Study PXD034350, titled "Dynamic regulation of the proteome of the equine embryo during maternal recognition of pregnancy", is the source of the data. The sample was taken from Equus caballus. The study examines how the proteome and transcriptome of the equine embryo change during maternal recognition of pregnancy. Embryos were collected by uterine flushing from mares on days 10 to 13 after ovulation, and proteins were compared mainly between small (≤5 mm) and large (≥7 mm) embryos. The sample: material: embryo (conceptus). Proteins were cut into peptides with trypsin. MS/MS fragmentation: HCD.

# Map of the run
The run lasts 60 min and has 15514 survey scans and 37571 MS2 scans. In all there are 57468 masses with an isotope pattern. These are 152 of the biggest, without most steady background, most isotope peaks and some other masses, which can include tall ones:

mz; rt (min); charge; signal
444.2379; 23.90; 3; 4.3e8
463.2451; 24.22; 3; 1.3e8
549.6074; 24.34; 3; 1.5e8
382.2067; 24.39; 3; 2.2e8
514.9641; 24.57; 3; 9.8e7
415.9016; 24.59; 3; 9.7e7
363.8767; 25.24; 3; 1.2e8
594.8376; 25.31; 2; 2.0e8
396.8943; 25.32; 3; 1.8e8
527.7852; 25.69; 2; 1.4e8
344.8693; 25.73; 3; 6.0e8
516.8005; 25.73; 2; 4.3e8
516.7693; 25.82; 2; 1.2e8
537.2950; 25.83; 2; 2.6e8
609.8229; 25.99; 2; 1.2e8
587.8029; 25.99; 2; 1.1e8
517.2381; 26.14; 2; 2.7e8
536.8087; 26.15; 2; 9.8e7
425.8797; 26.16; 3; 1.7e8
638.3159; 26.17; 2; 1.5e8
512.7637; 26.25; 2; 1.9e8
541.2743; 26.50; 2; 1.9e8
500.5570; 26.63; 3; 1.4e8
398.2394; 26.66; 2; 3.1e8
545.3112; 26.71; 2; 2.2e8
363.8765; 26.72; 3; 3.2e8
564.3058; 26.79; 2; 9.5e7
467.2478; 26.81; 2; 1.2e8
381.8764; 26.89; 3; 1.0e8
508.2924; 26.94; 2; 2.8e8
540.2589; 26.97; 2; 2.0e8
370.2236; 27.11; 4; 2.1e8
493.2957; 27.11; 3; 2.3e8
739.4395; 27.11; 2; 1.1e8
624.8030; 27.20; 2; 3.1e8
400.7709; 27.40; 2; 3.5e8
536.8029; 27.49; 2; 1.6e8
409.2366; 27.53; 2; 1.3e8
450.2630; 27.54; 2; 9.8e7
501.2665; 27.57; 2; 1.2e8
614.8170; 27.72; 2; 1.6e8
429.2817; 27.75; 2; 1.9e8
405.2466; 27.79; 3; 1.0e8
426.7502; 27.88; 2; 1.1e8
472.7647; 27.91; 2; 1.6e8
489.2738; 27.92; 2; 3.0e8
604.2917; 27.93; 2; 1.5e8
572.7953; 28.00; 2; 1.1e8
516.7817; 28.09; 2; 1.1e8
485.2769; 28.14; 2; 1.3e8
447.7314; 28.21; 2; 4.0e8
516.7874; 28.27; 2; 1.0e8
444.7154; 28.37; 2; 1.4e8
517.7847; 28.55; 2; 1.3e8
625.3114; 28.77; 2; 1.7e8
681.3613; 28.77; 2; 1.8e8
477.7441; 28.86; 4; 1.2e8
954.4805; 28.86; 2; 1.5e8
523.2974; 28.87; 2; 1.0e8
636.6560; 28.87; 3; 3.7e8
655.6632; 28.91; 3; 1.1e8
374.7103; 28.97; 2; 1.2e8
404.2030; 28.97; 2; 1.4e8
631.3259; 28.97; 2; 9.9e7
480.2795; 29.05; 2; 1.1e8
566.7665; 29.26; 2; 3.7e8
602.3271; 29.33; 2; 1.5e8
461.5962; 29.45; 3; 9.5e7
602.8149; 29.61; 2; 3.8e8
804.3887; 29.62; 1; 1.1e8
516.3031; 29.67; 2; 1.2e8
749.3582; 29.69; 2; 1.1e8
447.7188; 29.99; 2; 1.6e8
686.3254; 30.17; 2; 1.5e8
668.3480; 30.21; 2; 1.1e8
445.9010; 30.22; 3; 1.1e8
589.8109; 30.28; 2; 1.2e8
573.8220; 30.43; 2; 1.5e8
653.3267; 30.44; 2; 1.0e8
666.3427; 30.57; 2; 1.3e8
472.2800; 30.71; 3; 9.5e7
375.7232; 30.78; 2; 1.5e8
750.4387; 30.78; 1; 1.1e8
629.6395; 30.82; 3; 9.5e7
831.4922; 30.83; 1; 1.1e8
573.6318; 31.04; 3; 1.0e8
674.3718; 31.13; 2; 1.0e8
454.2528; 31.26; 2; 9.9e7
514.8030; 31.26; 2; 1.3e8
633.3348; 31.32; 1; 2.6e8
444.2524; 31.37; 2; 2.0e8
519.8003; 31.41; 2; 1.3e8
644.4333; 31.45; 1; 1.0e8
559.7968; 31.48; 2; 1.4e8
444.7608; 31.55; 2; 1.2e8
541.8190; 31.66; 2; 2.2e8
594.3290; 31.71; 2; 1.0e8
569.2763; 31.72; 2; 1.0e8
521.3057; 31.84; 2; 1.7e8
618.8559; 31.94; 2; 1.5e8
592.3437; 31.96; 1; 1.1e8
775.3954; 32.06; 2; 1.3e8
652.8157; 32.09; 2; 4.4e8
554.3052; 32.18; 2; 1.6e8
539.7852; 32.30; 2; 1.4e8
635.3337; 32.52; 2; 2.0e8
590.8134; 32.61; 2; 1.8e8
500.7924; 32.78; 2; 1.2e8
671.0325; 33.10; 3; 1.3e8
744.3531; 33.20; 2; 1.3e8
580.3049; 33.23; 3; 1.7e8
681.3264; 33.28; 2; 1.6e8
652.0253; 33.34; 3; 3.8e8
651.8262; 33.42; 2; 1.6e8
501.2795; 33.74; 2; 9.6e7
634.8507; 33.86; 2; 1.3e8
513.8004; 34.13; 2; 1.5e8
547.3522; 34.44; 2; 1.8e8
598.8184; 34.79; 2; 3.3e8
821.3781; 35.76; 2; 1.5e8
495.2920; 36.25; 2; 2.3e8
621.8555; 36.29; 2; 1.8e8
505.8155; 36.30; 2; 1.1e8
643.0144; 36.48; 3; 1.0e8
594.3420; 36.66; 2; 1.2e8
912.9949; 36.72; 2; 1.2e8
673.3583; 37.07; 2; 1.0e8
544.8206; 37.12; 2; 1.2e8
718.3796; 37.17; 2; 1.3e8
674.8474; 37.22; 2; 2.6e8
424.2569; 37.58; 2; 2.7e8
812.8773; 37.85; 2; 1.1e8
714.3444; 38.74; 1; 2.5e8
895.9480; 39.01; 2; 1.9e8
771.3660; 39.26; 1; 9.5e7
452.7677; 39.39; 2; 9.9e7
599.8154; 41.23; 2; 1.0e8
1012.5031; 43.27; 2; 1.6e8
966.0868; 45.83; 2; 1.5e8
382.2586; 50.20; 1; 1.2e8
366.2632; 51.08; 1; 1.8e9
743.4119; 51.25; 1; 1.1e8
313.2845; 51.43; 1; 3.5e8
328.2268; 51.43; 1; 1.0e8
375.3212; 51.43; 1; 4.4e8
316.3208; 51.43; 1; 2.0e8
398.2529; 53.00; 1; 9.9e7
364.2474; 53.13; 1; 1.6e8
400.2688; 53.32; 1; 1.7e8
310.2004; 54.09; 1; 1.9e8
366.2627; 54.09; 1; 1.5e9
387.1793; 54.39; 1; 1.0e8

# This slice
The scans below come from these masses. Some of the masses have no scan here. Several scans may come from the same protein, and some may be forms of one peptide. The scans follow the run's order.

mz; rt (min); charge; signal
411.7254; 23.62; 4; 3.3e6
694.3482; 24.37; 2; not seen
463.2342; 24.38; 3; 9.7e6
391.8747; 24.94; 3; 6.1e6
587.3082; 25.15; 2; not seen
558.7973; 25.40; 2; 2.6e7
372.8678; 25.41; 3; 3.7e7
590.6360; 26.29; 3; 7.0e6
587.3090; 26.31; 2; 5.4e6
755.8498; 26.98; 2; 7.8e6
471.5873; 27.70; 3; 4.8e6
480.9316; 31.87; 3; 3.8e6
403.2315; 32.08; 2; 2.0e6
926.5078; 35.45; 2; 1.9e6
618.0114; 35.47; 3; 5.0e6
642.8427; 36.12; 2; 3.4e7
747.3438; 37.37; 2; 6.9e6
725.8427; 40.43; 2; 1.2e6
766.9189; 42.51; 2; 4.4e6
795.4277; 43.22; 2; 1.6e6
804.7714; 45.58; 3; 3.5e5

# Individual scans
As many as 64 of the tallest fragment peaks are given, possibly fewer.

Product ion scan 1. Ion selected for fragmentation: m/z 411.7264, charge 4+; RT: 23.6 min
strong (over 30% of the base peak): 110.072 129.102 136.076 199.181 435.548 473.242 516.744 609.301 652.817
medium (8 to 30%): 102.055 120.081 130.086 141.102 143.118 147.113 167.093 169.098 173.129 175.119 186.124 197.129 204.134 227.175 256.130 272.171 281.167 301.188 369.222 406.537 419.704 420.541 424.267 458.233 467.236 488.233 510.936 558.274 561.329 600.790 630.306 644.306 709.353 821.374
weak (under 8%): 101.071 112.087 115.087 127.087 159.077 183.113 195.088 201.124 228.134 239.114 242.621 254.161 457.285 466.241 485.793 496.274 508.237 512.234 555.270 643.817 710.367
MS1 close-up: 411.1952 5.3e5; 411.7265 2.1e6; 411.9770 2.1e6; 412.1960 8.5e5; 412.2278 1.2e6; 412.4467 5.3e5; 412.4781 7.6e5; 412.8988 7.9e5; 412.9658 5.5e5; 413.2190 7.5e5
Matches:
- LLLSK[Carbamidomethyl]GHSC[Carbamidomethyl]YRPR (confidence 70%)
- LLLSKGH[Carbamidomethyl]SC[Carbamidomethyl]YRPR (confidence 5%)
Source protein: 40S ribosomal protein S6 (RPS6, F6V9Q3), if the peptide is right
Identified fragments, taking the likeliest candidate:
110.072  imm H
112.087  imm R-17
136.076  imm Y
167.093  internal-GH-28
173.129  internal-LS-28
175.119  y1
183.113  internal-LS-18
195.088  internal-GH
199.181  a2
201.124  internal-LS
227.175  b2
254.161  y2-18
272.171  y2
406.537  y9^3+
419.704  y6^2+
435.548  y10^3+
467.236  internal-SK[Carbamidomethyl]GH
473.242  y11^3+
488.233  y7^2+
510.936  y12^3+
516.744  y8^2+
600.790  y9-17^2+
609.301  y9^2+
643.817  y10-18^2+
644.306  y10-17^2+
652.817  y10^2+
709.353  y11^2+
821.374  y6-17

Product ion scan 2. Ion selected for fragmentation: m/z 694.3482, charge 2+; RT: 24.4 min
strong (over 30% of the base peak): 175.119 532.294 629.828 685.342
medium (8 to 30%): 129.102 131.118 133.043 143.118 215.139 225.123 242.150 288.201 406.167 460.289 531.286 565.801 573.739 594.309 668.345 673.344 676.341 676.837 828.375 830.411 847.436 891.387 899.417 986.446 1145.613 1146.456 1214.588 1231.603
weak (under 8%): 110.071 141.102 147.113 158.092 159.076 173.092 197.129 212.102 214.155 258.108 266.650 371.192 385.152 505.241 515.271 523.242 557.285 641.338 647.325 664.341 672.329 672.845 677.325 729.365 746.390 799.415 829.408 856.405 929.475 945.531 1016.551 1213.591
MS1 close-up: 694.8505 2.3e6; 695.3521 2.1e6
Matches:
- EAGPSVTVDSGGRR (confidence 99%)
Source protein: Plakophilin-2 (PKP2, A0A3Q2GT10)
Identified fragments:
158.092  y1-17
173.092  a2
175.119  y1
258.108  b3
515.271  y5-17
532.294  y5
557.285  y11-17^2+
565.801  y11^2+
594.309  y12^2+
629.828  y13^2+
647.325  y6
685.342  precursor-18^2+
729.365  y7-17
746.390  y7
830.411  y8-17
847.436  y8
856.405  b9
929.475  y9-17
1213.591  b13
1214.588  b13 13C
Probably co-isolated: ELC[Carbamidomethyl]SAC[Carbamidomethyl]HNELR (2+), giving y2 288.201, y4 531.286, y5 668.345, y6 828.375, y7 899.417, y8 986.446

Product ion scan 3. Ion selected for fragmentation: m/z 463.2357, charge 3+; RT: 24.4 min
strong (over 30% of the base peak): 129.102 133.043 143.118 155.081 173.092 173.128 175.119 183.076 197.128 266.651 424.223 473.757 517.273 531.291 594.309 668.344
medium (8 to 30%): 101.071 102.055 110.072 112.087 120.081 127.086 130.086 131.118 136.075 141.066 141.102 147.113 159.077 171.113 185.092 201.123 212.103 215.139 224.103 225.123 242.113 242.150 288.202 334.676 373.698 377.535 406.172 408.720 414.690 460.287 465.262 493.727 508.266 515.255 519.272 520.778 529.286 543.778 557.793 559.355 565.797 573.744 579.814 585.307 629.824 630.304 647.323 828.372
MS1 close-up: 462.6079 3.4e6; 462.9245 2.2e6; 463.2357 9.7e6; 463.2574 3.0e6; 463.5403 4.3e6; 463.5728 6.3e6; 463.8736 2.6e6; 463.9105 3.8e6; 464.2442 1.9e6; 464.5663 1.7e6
The same neutral mass as scan 2, at another charge and at about the same time. Shared peaks include that scan's y1, y6, y11^2+, y12^2+ and y13^2+.
Matches:
- EAGPSVTVDSGGRR (confidence 99%)
Source protein: Plakophilin-2 (PKP2, A0A3Q2GT10)
Identified fragments:
102.055  a1
112.087  imm R-17
173.092  a2
175.119  y1
183.076  b2-18
224.103  internal-GPS-18
242.113  internal-GPS
266.651  y5^2+
373.698  y7^2+
377.535  y11^3+
424.223  y8^2+
473.757  y9^2+
508.266  y10-18^2+
517.273  y10^2+
565.797  y11^2+
585.307  y12-18^2+
594.309  y12^2+
629.824  y13^2+
647.323  y6

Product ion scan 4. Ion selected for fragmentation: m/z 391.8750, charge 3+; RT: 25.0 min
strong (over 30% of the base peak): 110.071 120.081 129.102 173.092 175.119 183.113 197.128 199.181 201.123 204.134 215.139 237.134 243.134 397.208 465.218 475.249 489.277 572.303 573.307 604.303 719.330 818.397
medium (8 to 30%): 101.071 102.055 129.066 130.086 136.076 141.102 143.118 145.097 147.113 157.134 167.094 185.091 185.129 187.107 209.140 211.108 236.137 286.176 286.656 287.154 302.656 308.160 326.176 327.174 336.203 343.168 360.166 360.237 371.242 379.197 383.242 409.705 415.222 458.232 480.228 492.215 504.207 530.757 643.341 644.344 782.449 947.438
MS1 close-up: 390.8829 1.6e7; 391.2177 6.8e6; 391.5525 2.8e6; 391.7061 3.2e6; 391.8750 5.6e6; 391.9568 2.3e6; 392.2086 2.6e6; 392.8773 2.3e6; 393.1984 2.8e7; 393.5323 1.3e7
Matches:
- LIEVDDE[Carbamidomethyl]RK (confidence 60%)
Source protein: 40S ribosomal protein S6 (RPS6, F6V9Q3), if the peptide is right
Identified fragments:
102.055  imm E
129.102  y1-18
130.086  y1-17
147.113  y1
199.181  a2
236.137  y3-18^2+
302.656  y4^2+
360.166  y5^2+
409.705  y6^2+
465.218  y7-18^2+
489.277  y3
604.303  y4
719.330  y5
818.397  y6
947.438  y7

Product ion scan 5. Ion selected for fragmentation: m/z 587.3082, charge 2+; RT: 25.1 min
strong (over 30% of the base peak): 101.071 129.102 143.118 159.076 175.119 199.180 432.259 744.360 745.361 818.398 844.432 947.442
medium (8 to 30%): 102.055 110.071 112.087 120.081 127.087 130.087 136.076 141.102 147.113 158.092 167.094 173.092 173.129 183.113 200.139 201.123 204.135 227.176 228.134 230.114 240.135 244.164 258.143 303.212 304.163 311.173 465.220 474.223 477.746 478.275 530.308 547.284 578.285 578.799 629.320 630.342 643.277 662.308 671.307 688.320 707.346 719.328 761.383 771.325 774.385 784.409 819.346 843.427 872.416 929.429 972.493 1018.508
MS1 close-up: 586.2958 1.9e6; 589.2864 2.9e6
Matches:
- LIEVD[Carbamidomethyl]DERK (confidence 40%)
- LIE[Carbamidomethyl]VDDERK (confidence 30%)
Source protein: 40S ribosomal protein S6 (RPS6, F6V9Q3), if the peptide is right
Identified fragments, taking the likeliest candidate:
102.055  imm E
112.087  imm R-17
129.102  y1-18
130.087  y1-17
147.113  y1
199.180  a2
227.176  b2
303.212  y2
432.259  y3
465.220  y7-18^2+
474.223  y7^2+
547.284  y4
578.799  precursor-17^2+
719.328  y5
818.398  y6
929.429  y7-18
947.442  y7

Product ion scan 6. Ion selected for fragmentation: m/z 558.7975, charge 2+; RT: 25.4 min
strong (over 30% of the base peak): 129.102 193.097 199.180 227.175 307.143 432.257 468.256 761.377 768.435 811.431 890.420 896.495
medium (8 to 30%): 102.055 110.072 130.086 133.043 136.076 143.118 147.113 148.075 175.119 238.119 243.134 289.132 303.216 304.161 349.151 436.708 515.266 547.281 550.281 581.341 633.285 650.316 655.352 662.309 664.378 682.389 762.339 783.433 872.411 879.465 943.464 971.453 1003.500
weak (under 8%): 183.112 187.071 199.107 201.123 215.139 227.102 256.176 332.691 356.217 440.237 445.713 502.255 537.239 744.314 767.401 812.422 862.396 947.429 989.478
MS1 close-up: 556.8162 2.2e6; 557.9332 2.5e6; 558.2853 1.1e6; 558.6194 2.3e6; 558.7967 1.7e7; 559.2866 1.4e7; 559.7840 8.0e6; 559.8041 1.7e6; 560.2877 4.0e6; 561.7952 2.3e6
Matches:
- LIEVDDERK (confidence 99%)
Source protein: 40S ribosomal protein S6 (RPS6, F6V9Q3)
Identified fragments:
102.055  imm E
129.102  y1-18
130.086  y1-17
147.113  y1
199.180  a2
227.175  b2
303.216  y2
356.217  b3
432.257  y3
436.708  y7-18^2+
445.713  y7^2+
502.255  y8^2+
547.281  y4
550.281  precursor-17^2+
662.309  y5
761.377  y6
872.411  y7-18
890.420  y7
1003.500  y8

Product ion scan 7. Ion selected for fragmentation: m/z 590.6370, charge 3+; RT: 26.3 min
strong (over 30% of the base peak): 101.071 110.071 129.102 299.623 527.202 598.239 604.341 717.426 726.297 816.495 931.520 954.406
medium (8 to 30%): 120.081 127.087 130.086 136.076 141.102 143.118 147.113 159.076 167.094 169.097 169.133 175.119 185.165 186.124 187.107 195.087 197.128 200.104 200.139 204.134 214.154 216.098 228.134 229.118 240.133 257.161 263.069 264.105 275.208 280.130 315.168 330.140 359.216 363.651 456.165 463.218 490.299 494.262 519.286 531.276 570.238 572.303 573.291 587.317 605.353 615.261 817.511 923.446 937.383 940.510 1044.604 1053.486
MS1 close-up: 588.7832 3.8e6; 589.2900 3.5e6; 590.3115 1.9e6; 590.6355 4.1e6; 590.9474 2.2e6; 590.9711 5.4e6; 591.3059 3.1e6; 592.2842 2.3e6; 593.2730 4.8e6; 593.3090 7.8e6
Matches:
- HGTC[Carbamidomethyl]AAQLDVLNSQKK (confidence 99%)
Source protein: Ribonuclease T2 (RNASET2, F6XNT7)
Identified fragments:
101.071  imm Q
110.071  imm H
129.102  y1-18
130.086  y1-17
147.113  y1
159.076  internal-GT
167.094  a2
195.087  b2
200.104  internal-AQ
200.139  internal-LN-28
216.098  internal-SQ
228.134  internal-LN
229.118  internal-LD
257.161  internal-QK
264.105  b5^2+
275.208  y2
299.623  b6^2+
315.168  internal-LNS
330.140  internal-NSQ
359.216  y6^2+
363.651  b7^2+
456.165  b4
490.299  y4
527.202  b5
587.317  y5-17
598.239  b6
604.341  y5
717.426  y6
726.297  b7
816.495  y7
931.520  y8
937.383  b9-17
954.406  b9
1044.604  y9
1053.486  b10

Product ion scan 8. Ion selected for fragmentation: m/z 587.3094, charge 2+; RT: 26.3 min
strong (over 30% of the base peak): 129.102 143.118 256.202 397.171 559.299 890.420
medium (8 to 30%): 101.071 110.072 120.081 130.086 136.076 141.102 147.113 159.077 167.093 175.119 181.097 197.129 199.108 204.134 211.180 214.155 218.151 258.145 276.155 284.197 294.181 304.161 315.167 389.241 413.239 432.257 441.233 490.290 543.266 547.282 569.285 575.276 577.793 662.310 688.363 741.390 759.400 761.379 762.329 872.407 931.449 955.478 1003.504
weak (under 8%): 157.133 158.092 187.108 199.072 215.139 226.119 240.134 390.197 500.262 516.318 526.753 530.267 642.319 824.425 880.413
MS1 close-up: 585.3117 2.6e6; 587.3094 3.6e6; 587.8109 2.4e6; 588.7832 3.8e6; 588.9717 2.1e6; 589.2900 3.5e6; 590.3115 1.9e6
Relative to scan 6, the neutral mass is about 57.02 Da heavier. Recurring here: scan 6's y1, y3, y4, y5, y6, y7 and y8. Moved by the same mass: scan 6's b2 to 284.197, b3 to 413.239.
Matches:
- [Carbamidomethyl]-LIEVDDERK (confidence 85%)
Source protein: 40S ribosomal protein S6 (RPS6, F6V9Q3)
Identified fragments:
129.102  y1-18
130.086  y1-17
143.118  a1
147.113  y1
256.202  a2
284.197  b2
413.239  b3
432.257  y3
547.282  y4
662.310  y5
761.379  y6
872.407  y7-18
890.420  y7
1003.504  y8

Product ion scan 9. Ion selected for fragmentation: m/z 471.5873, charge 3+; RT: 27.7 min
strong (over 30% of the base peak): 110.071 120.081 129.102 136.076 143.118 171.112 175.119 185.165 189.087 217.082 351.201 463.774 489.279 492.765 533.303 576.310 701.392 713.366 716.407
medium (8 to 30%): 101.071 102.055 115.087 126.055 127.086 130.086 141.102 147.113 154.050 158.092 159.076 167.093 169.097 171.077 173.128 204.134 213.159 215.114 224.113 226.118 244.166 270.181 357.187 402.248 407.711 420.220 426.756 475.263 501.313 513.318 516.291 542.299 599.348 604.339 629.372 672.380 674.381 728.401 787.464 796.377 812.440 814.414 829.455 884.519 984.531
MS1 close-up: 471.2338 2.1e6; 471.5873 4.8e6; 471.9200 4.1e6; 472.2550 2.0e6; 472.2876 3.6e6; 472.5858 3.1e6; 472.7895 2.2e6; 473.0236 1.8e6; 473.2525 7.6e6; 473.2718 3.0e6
Matches:
- SEIVGLTHSGAVSR (confidence 99%)
Source protein: Plakophilin-2 (PKP2, A0A3Q2GT10)
Identified fragments:
102.055  imm E
110.071  imm H
158.092  y1-17
175.119  y1
189.087  a2
217.082  b2
270.181  internal-IVG
357.187  y7^2+
407.711  y8^2+
489.279  y5
492.765  y10^2+
542.299  y11^2+
576.310  y6
713.366  y7
814.414  y8
984.531  y10

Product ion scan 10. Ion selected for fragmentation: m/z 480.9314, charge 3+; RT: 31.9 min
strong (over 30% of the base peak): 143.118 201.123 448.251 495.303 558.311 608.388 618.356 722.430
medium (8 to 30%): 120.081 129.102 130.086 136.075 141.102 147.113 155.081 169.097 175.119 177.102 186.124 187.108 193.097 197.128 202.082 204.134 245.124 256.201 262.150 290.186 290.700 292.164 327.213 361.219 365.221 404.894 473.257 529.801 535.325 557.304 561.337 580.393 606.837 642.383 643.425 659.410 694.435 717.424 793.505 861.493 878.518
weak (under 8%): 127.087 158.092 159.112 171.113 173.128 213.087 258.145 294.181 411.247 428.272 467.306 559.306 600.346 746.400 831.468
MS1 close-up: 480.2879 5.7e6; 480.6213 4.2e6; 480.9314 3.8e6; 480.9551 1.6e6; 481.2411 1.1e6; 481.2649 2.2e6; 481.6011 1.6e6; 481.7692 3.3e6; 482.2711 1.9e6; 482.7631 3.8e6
Matches:
- DIPGLTDTTVPRR (confidence 98%)
Source protein: 40S ribosomal protein S6 (RPS6, F6V9Q3)
Identified fragments:
158.092  y1-17
175.119  y1
201.123  a2
365.221  y6^2+
404.894  y11^3+
411.247  y3-17
428.272  y3
473.257  y8^2+
529.801  y9^2+
558.311  y10^2+
606.837  y11^2+

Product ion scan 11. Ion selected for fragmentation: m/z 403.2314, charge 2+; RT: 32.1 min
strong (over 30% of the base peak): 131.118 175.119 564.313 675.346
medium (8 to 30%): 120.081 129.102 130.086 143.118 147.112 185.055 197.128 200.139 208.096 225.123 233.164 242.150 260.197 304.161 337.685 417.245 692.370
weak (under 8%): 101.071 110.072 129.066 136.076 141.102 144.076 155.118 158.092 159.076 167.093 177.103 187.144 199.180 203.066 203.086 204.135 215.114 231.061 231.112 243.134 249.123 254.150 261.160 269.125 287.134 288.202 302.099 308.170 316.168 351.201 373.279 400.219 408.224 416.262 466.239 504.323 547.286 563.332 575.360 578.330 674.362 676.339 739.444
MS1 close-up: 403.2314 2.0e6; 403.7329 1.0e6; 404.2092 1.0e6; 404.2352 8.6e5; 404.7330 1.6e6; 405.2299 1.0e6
Matches:
- LEFVAAR (confidence 55%)
- LEAFIGR (confidence 5%)
Identified fragments, taking the likeliest candidate:
120.081  imm F
158.092  y1-17
175.119  y1
225.123  b2-18
242.150  internal-VAA
243.134  b2
337.685  y6-18^2+
416.262  y4
563.332  y5
674.362  y6-18
675.346  y6-17
692.370  y6

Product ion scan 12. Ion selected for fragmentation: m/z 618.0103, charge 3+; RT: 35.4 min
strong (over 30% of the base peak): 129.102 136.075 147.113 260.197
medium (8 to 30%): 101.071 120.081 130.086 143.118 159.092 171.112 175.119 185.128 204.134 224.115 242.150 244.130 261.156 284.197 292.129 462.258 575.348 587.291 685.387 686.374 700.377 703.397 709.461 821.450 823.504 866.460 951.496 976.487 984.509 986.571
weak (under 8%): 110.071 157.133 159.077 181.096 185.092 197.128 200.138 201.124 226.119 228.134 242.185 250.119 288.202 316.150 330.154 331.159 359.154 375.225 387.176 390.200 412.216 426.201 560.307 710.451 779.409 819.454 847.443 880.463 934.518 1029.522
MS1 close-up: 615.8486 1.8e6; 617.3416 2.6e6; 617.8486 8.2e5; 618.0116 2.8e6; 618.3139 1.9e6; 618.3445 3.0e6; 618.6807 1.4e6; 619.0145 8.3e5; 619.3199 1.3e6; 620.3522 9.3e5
Matches:
- LGIKPSINYYQISDIK (confidence 99%)
Source protein: Ribonuclease T2 (RNASET2, F6XNT7)
Identified fragments:
101.071  imm Q
129.102  y1-18
130.086  y1-17
136.075  imm Y
143.118  a2
147.113  y1
171.112  b2
185.092  internal-PS
200.138  internal-IN-28
201.124  internal-SI
228.134  internal-IN
242.150  internal-QI
242.185  y2-18
260.197  y2
284.197  b3
292.129  internal-YQ
316.150  internal-ISD
375.225  y3
412.216  internal-PSIN
462.258  y4
685.387  y6-18
686.374  y6-17
703.397  y6
709.461  b7
823.504  b8
866.460  y7
986.571  b9
1029.522  y8
Probably co-isolated: RAPFDLFENK (2+), giving y2 261.156, y3 390.200, b5 587.291, b6 700.377, b7 847.443, b8 976.487

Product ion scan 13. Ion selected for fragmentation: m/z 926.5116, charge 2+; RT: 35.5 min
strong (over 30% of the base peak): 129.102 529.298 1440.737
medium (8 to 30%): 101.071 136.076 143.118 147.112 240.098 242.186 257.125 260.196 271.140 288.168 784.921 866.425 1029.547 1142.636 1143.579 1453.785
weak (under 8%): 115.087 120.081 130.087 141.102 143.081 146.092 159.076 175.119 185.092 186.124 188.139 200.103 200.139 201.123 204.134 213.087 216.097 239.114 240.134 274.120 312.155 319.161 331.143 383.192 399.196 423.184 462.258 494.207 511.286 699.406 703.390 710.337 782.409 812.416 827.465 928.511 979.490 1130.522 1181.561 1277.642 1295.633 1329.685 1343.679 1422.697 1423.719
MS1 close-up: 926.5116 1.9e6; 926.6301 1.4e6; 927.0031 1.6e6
Same neutral mass as scan 12, in a different charge state and at about the same time. The peaks in common include scan 12's y1, y2, y4 and y6.
Matches:
- LGIKPSINYYQISDIK (confidence 99%)
Source protein: Ribonuclease T2 (RNASET2, F6XNT7)
Identified fragments:
101.071  imm Q
129.102  y1-18
130.087  y1-17
136.076  imm Y
143.118  a2
147.112  y1
242.186  y2-18
260.196  y2
462.258  y4
703.390  y6
784.921  y13^2+
1143.579  y9
1343.679  y11
1423.719  y12-17
1440.737  y12

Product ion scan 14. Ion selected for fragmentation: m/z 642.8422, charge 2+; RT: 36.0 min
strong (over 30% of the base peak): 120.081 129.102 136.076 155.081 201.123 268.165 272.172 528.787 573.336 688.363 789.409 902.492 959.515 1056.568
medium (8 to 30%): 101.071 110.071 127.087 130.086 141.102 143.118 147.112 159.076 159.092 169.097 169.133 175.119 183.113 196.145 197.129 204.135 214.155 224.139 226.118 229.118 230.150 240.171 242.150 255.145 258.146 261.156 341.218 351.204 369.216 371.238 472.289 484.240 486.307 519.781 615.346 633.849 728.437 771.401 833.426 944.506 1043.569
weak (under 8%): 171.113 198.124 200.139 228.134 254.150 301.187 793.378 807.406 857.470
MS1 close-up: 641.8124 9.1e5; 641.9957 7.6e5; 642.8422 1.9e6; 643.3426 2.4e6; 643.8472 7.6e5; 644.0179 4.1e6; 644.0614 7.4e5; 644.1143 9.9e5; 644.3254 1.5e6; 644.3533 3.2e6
Relative to scan 10, the neutral mass is about 156.10 Da lighter. Recurring here: that scan's y1. Shifted by that mass, divided by the ion's charge: scan 10's y3 to 272.172 (y2 here), y11^2+ to 528.787 (y10^2+ here).
Matches:
- DIPGLTDTTVPR (confidence 99%)
Source protein: 40S ribosomal protein S6 (RPS6, F6V9Q3)
Identified fragments:
127.087  internal-PG-28
143.118  internal-GL-28
155.081  internal-PG
169.133  internal-VP-28
171.113  internal-GL
175.119  y1
197.129  internal-VP
201.123  a2
229.118  b2
255.145  y2-17
268.165  internal-IPG
272.172  y2
369.216  internal-PGLT
371.238  y3
472.289  y4
484.240  internal-PGLTD
519.781  y10-18^2+
528.787  y10^2+
573.336  y5
688.363  y6
771.401  y7-18
789.409  y7
902.492  y8
959.515  y9
1056.568  y10

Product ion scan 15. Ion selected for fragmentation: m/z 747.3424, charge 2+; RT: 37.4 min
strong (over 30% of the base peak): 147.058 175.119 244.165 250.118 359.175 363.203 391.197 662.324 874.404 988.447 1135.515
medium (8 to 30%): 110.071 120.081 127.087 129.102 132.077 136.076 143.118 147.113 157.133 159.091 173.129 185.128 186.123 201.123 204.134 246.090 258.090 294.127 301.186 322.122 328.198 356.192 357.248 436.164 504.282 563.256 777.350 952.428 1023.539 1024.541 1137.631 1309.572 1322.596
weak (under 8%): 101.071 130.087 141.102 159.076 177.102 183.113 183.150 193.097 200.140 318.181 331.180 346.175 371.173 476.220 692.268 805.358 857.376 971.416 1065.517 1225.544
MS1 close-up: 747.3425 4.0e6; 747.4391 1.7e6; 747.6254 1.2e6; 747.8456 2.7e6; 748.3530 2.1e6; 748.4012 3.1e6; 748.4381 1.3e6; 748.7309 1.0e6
Matches: none found

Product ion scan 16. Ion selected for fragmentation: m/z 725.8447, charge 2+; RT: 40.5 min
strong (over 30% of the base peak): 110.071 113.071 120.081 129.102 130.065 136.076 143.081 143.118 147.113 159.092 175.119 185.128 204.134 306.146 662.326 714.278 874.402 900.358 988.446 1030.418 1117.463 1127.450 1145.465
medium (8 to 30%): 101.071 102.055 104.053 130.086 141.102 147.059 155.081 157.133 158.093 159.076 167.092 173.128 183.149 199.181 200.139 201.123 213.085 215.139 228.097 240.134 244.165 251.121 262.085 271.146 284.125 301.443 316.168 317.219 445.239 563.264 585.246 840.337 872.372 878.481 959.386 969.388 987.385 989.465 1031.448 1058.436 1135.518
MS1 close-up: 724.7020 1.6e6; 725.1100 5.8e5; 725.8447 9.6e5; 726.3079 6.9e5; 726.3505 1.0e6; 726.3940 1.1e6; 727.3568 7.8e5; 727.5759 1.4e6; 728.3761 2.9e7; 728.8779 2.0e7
Matches:
- LAMFNPDVSWDR (confidence 99%)
Source protein: Cytochrome c oxidase subunit NDUFA4 (NDUFA4, F6ZIP2)
Identified fragments:
104.053  imm M
120.081  imm F
157.133  a2
158.093  y1-17
159.092  imm W
175.119  y1
185.128  b2
316.168  b3
662.326  y5
874.402  y7
988.446  y8
1135.518  y9

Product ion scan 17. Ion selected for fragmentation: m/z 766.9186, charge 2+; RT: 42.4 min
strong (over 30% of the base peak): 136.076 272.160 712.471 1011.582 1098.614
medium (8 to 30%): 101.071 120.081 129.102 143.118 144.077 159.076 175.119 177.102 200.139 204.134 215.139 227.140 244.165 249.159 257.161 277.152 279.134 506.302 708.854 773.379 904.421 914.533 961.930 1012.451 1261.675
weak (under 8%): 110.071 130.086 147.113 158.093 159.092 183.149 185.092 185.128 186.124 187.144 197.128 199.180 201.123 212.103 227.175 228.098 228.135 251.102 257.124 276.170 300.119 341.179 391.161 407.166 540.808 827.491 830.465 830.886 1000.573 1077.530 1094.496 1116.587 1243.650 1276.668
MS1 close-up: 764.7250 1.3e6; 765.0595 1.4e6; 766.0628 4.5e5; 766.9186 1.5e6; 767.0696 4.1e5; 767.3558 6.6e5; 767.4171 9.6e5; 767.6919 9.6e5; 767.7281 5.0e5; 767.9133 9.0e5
Matches:
- SALYSPSDPLTLLR (confidence 99%)
Source protein: Sulfhydryl oxidase (QSOX1, A0A9L0RP87)
Identified fragments:
136.076  imm Y
158.093  y1-17
159.076  b2
175.119  y1
185.092  internal-SP
185.128  internal-AL
187.144  internal-LT-28
197.128  internal-LT-18
199.180  internal-LL-28
215.139  internal-LT
227.175  internal-LL
244.165  a3
249.159  internal-LY-28
251.102  internal-YS
272.160  b3
277.152  internal-LY
300.119  internal-PSD
540.808  y10-18^2+
712.471  y6
827.491  y7
914.533  y8
1011.582  y9
1098.614  y10
1261.675  y11

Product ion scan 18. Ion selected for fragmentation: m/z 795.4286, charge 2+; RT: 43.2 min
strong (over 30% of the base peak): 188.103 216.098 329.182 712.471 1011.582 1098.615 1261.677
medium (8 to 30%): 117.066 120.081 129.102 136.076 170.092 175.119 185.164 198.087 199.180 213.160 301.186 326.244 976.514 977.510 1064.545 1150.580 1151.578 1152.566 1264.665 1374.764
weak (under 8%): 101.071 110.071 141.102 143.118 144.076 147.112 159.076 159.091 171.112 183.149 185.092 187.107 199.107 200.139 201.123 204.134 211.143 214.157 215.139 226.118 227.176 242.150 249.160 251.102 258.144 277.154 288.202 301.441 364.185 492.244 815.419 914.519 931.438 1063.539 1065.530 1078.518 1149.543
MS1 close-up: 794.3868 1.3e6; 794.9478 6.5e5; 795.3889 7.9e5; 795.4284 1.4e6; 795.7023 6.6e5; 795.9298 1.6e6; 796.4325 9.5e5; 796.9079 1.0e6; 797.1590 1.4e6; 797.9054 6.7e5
Against scan 17, the neutral mass is about 57.02 Da heavier. Recurring here: that scan's y1, y6, y9, y10 and y11. Shifted by that mass: scan 17's b2 to 216.098, b3 to 329.182.
Matches:
- [Carbamidomethyl]-SALYSPSDPLTLLR (confidence 70%)
Source protein: Sulfhydryl oxidase (QSOX1, A0A9L0RP87), if the peptide is right
Identified fragments:
117.066  a1
136.076  imm Y
175.119  y1
183.149  internal-PL-28
185.092  internal-SP
188.103  a2
198.087  b2-18
199.180  internal-LL-28
211.143  internal-PL
215.139  internal-LT
216.098  b2
227.176  internal-LL
249.160  internal-LY-28
251.102  internal-YS
277.154  internal-LY
288.202  y2
301.186  a3
329.182  b3
364.185  internal-LYS
492.244  b4
712.471  y6
1011.582  y9
1098.615  y10
1261.677  y11
1374.764  y12

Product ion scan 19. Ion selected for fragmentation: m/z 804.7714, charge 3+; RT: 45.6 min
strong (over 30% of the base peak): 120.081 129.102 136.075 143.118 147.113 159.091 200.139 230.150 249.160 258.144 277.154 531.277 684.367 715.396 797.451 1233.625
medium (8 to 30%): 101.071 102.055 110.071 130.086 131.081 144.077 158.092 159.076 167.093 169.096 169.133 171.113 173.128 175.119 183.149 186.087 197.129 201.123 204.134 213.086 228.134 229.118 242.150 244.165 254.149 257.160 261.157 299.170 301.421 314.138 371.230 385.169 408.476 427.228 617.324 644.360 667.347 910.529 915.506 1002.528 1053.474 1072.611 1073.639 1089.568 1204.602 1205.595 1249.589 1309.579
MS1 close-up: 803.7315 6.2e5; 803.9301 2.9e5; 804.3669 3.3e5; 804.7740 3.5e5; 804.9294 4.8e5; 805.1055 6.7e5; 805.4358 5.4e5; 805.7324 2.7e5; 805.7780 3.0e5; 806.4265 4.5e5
Matches:
- [Carbamidomethyl]-TVLGQQILGQLDSSSLALPSEAK (confidence 80%)
Source protein: Plakophilin-2 (PKP2, A0A3Q2GT10), if the peptide is right
Identified fragments:
101.071  imm Q
102.055  imm E
129.102  y1-18
130.086  y1-17
131.081  a1
147.113  y1
159.076  b1
200.139  y2-18
201.123  y2-17
230.150  a2
258.144  b2
299.170  internal-LGQ
371.230  b3
385.169  internal-PSEA
427.228  internal-LGQQ
531.277  y5
644.360  y6
684.367  b6
715.396  y7
797.451  b7
910.529  b8
915.506  y9
1089.568  y11
1204.602  y12
1205.595  y12 13C

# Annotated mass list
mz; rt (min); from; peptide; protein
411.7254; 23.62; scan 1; LLLSK[Carbamidomethyl]GHSC[Carbamidomethyl]YRPR (uncertain); RPS6, if the peptide is right
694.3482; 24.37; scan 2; EAGPSVTVDSGGRR; PKP2
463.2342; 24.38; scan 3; EAGPSVTVDSGGRR; PKP2
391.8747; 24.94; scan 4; LIEVDDE[Carbamidomethyl]RK (uncertain); RPS6, if the peptide is right
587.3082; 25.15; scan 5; LIEVD[Carbamidomethyl]DERK (only a guess); RPS6, if the peptide is right
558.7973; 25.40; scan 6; LIEVDDERK; RPS6
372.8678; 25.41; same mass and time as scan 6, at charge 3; LIEVDDERK; RPS6
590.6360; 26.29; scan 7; HGTC[Carbamidomethyl]AAQLDVLNSQKK; RNASET2
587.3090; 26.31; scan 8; [Carbamidomethyl]-LIEVDDERK; RPS6
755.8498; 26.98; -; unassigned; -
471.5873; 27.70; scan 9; SEIVGLTHSGAVSR; PKP2
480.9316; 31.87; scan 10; DIPGLTDTTVPRR; RPS6
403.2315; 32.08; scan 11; LEFVAAR (uncertain); -
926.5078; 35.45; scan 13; LGIKPSINYYQISDIK; RNASET2
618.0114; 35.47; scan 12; LGIKPSINYYQISDIK; RNASET2
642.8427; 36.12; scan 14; DIPGLTDTTVPR; RPS6
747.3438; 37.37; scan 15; unassigned; -
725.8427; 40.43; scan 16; LAMFNPDVSWDR; NDUFA4
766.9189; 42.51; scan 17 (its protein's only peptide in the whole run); SALYSPSDPLTLLR; QSOX1 (rests on one peptide)
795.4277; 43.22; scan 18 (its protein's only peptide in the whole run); [Carbamidomethyl]-SALYSPSDPLTLLR (uncertain); QSOX1, if the peptide is right (rests on one peptide)
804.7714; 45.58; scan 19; [Carbamidomethyl]-TVLGQQILGQLDSSSLALPSEAK (uncertain); PKP2, if the peptide is right

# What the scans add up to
- Scans 2, 3 and 9: 2 peptides of Plakophilin-2 (PKP2, A0A3Q2GT10). These scans cover residues 158-171 and 263-276 of its 797 residues. Scan 19 may belong here too.
- Scans 6, 8, 10 and 14: 3 peptides of 40S ribosomal protein S6 (RPS6, F6V9Q3). These scans cover residues 15-23 and 122-134 of its 251 residues. Scans 1, 4 and 5 may belong here too.
- Scans 7, 12 and 13: 2 peptides of Ribonuclease T2 (RNASET2, F6XNT7). These scans cover residues 76-91 and 112-127 of its 214 residues.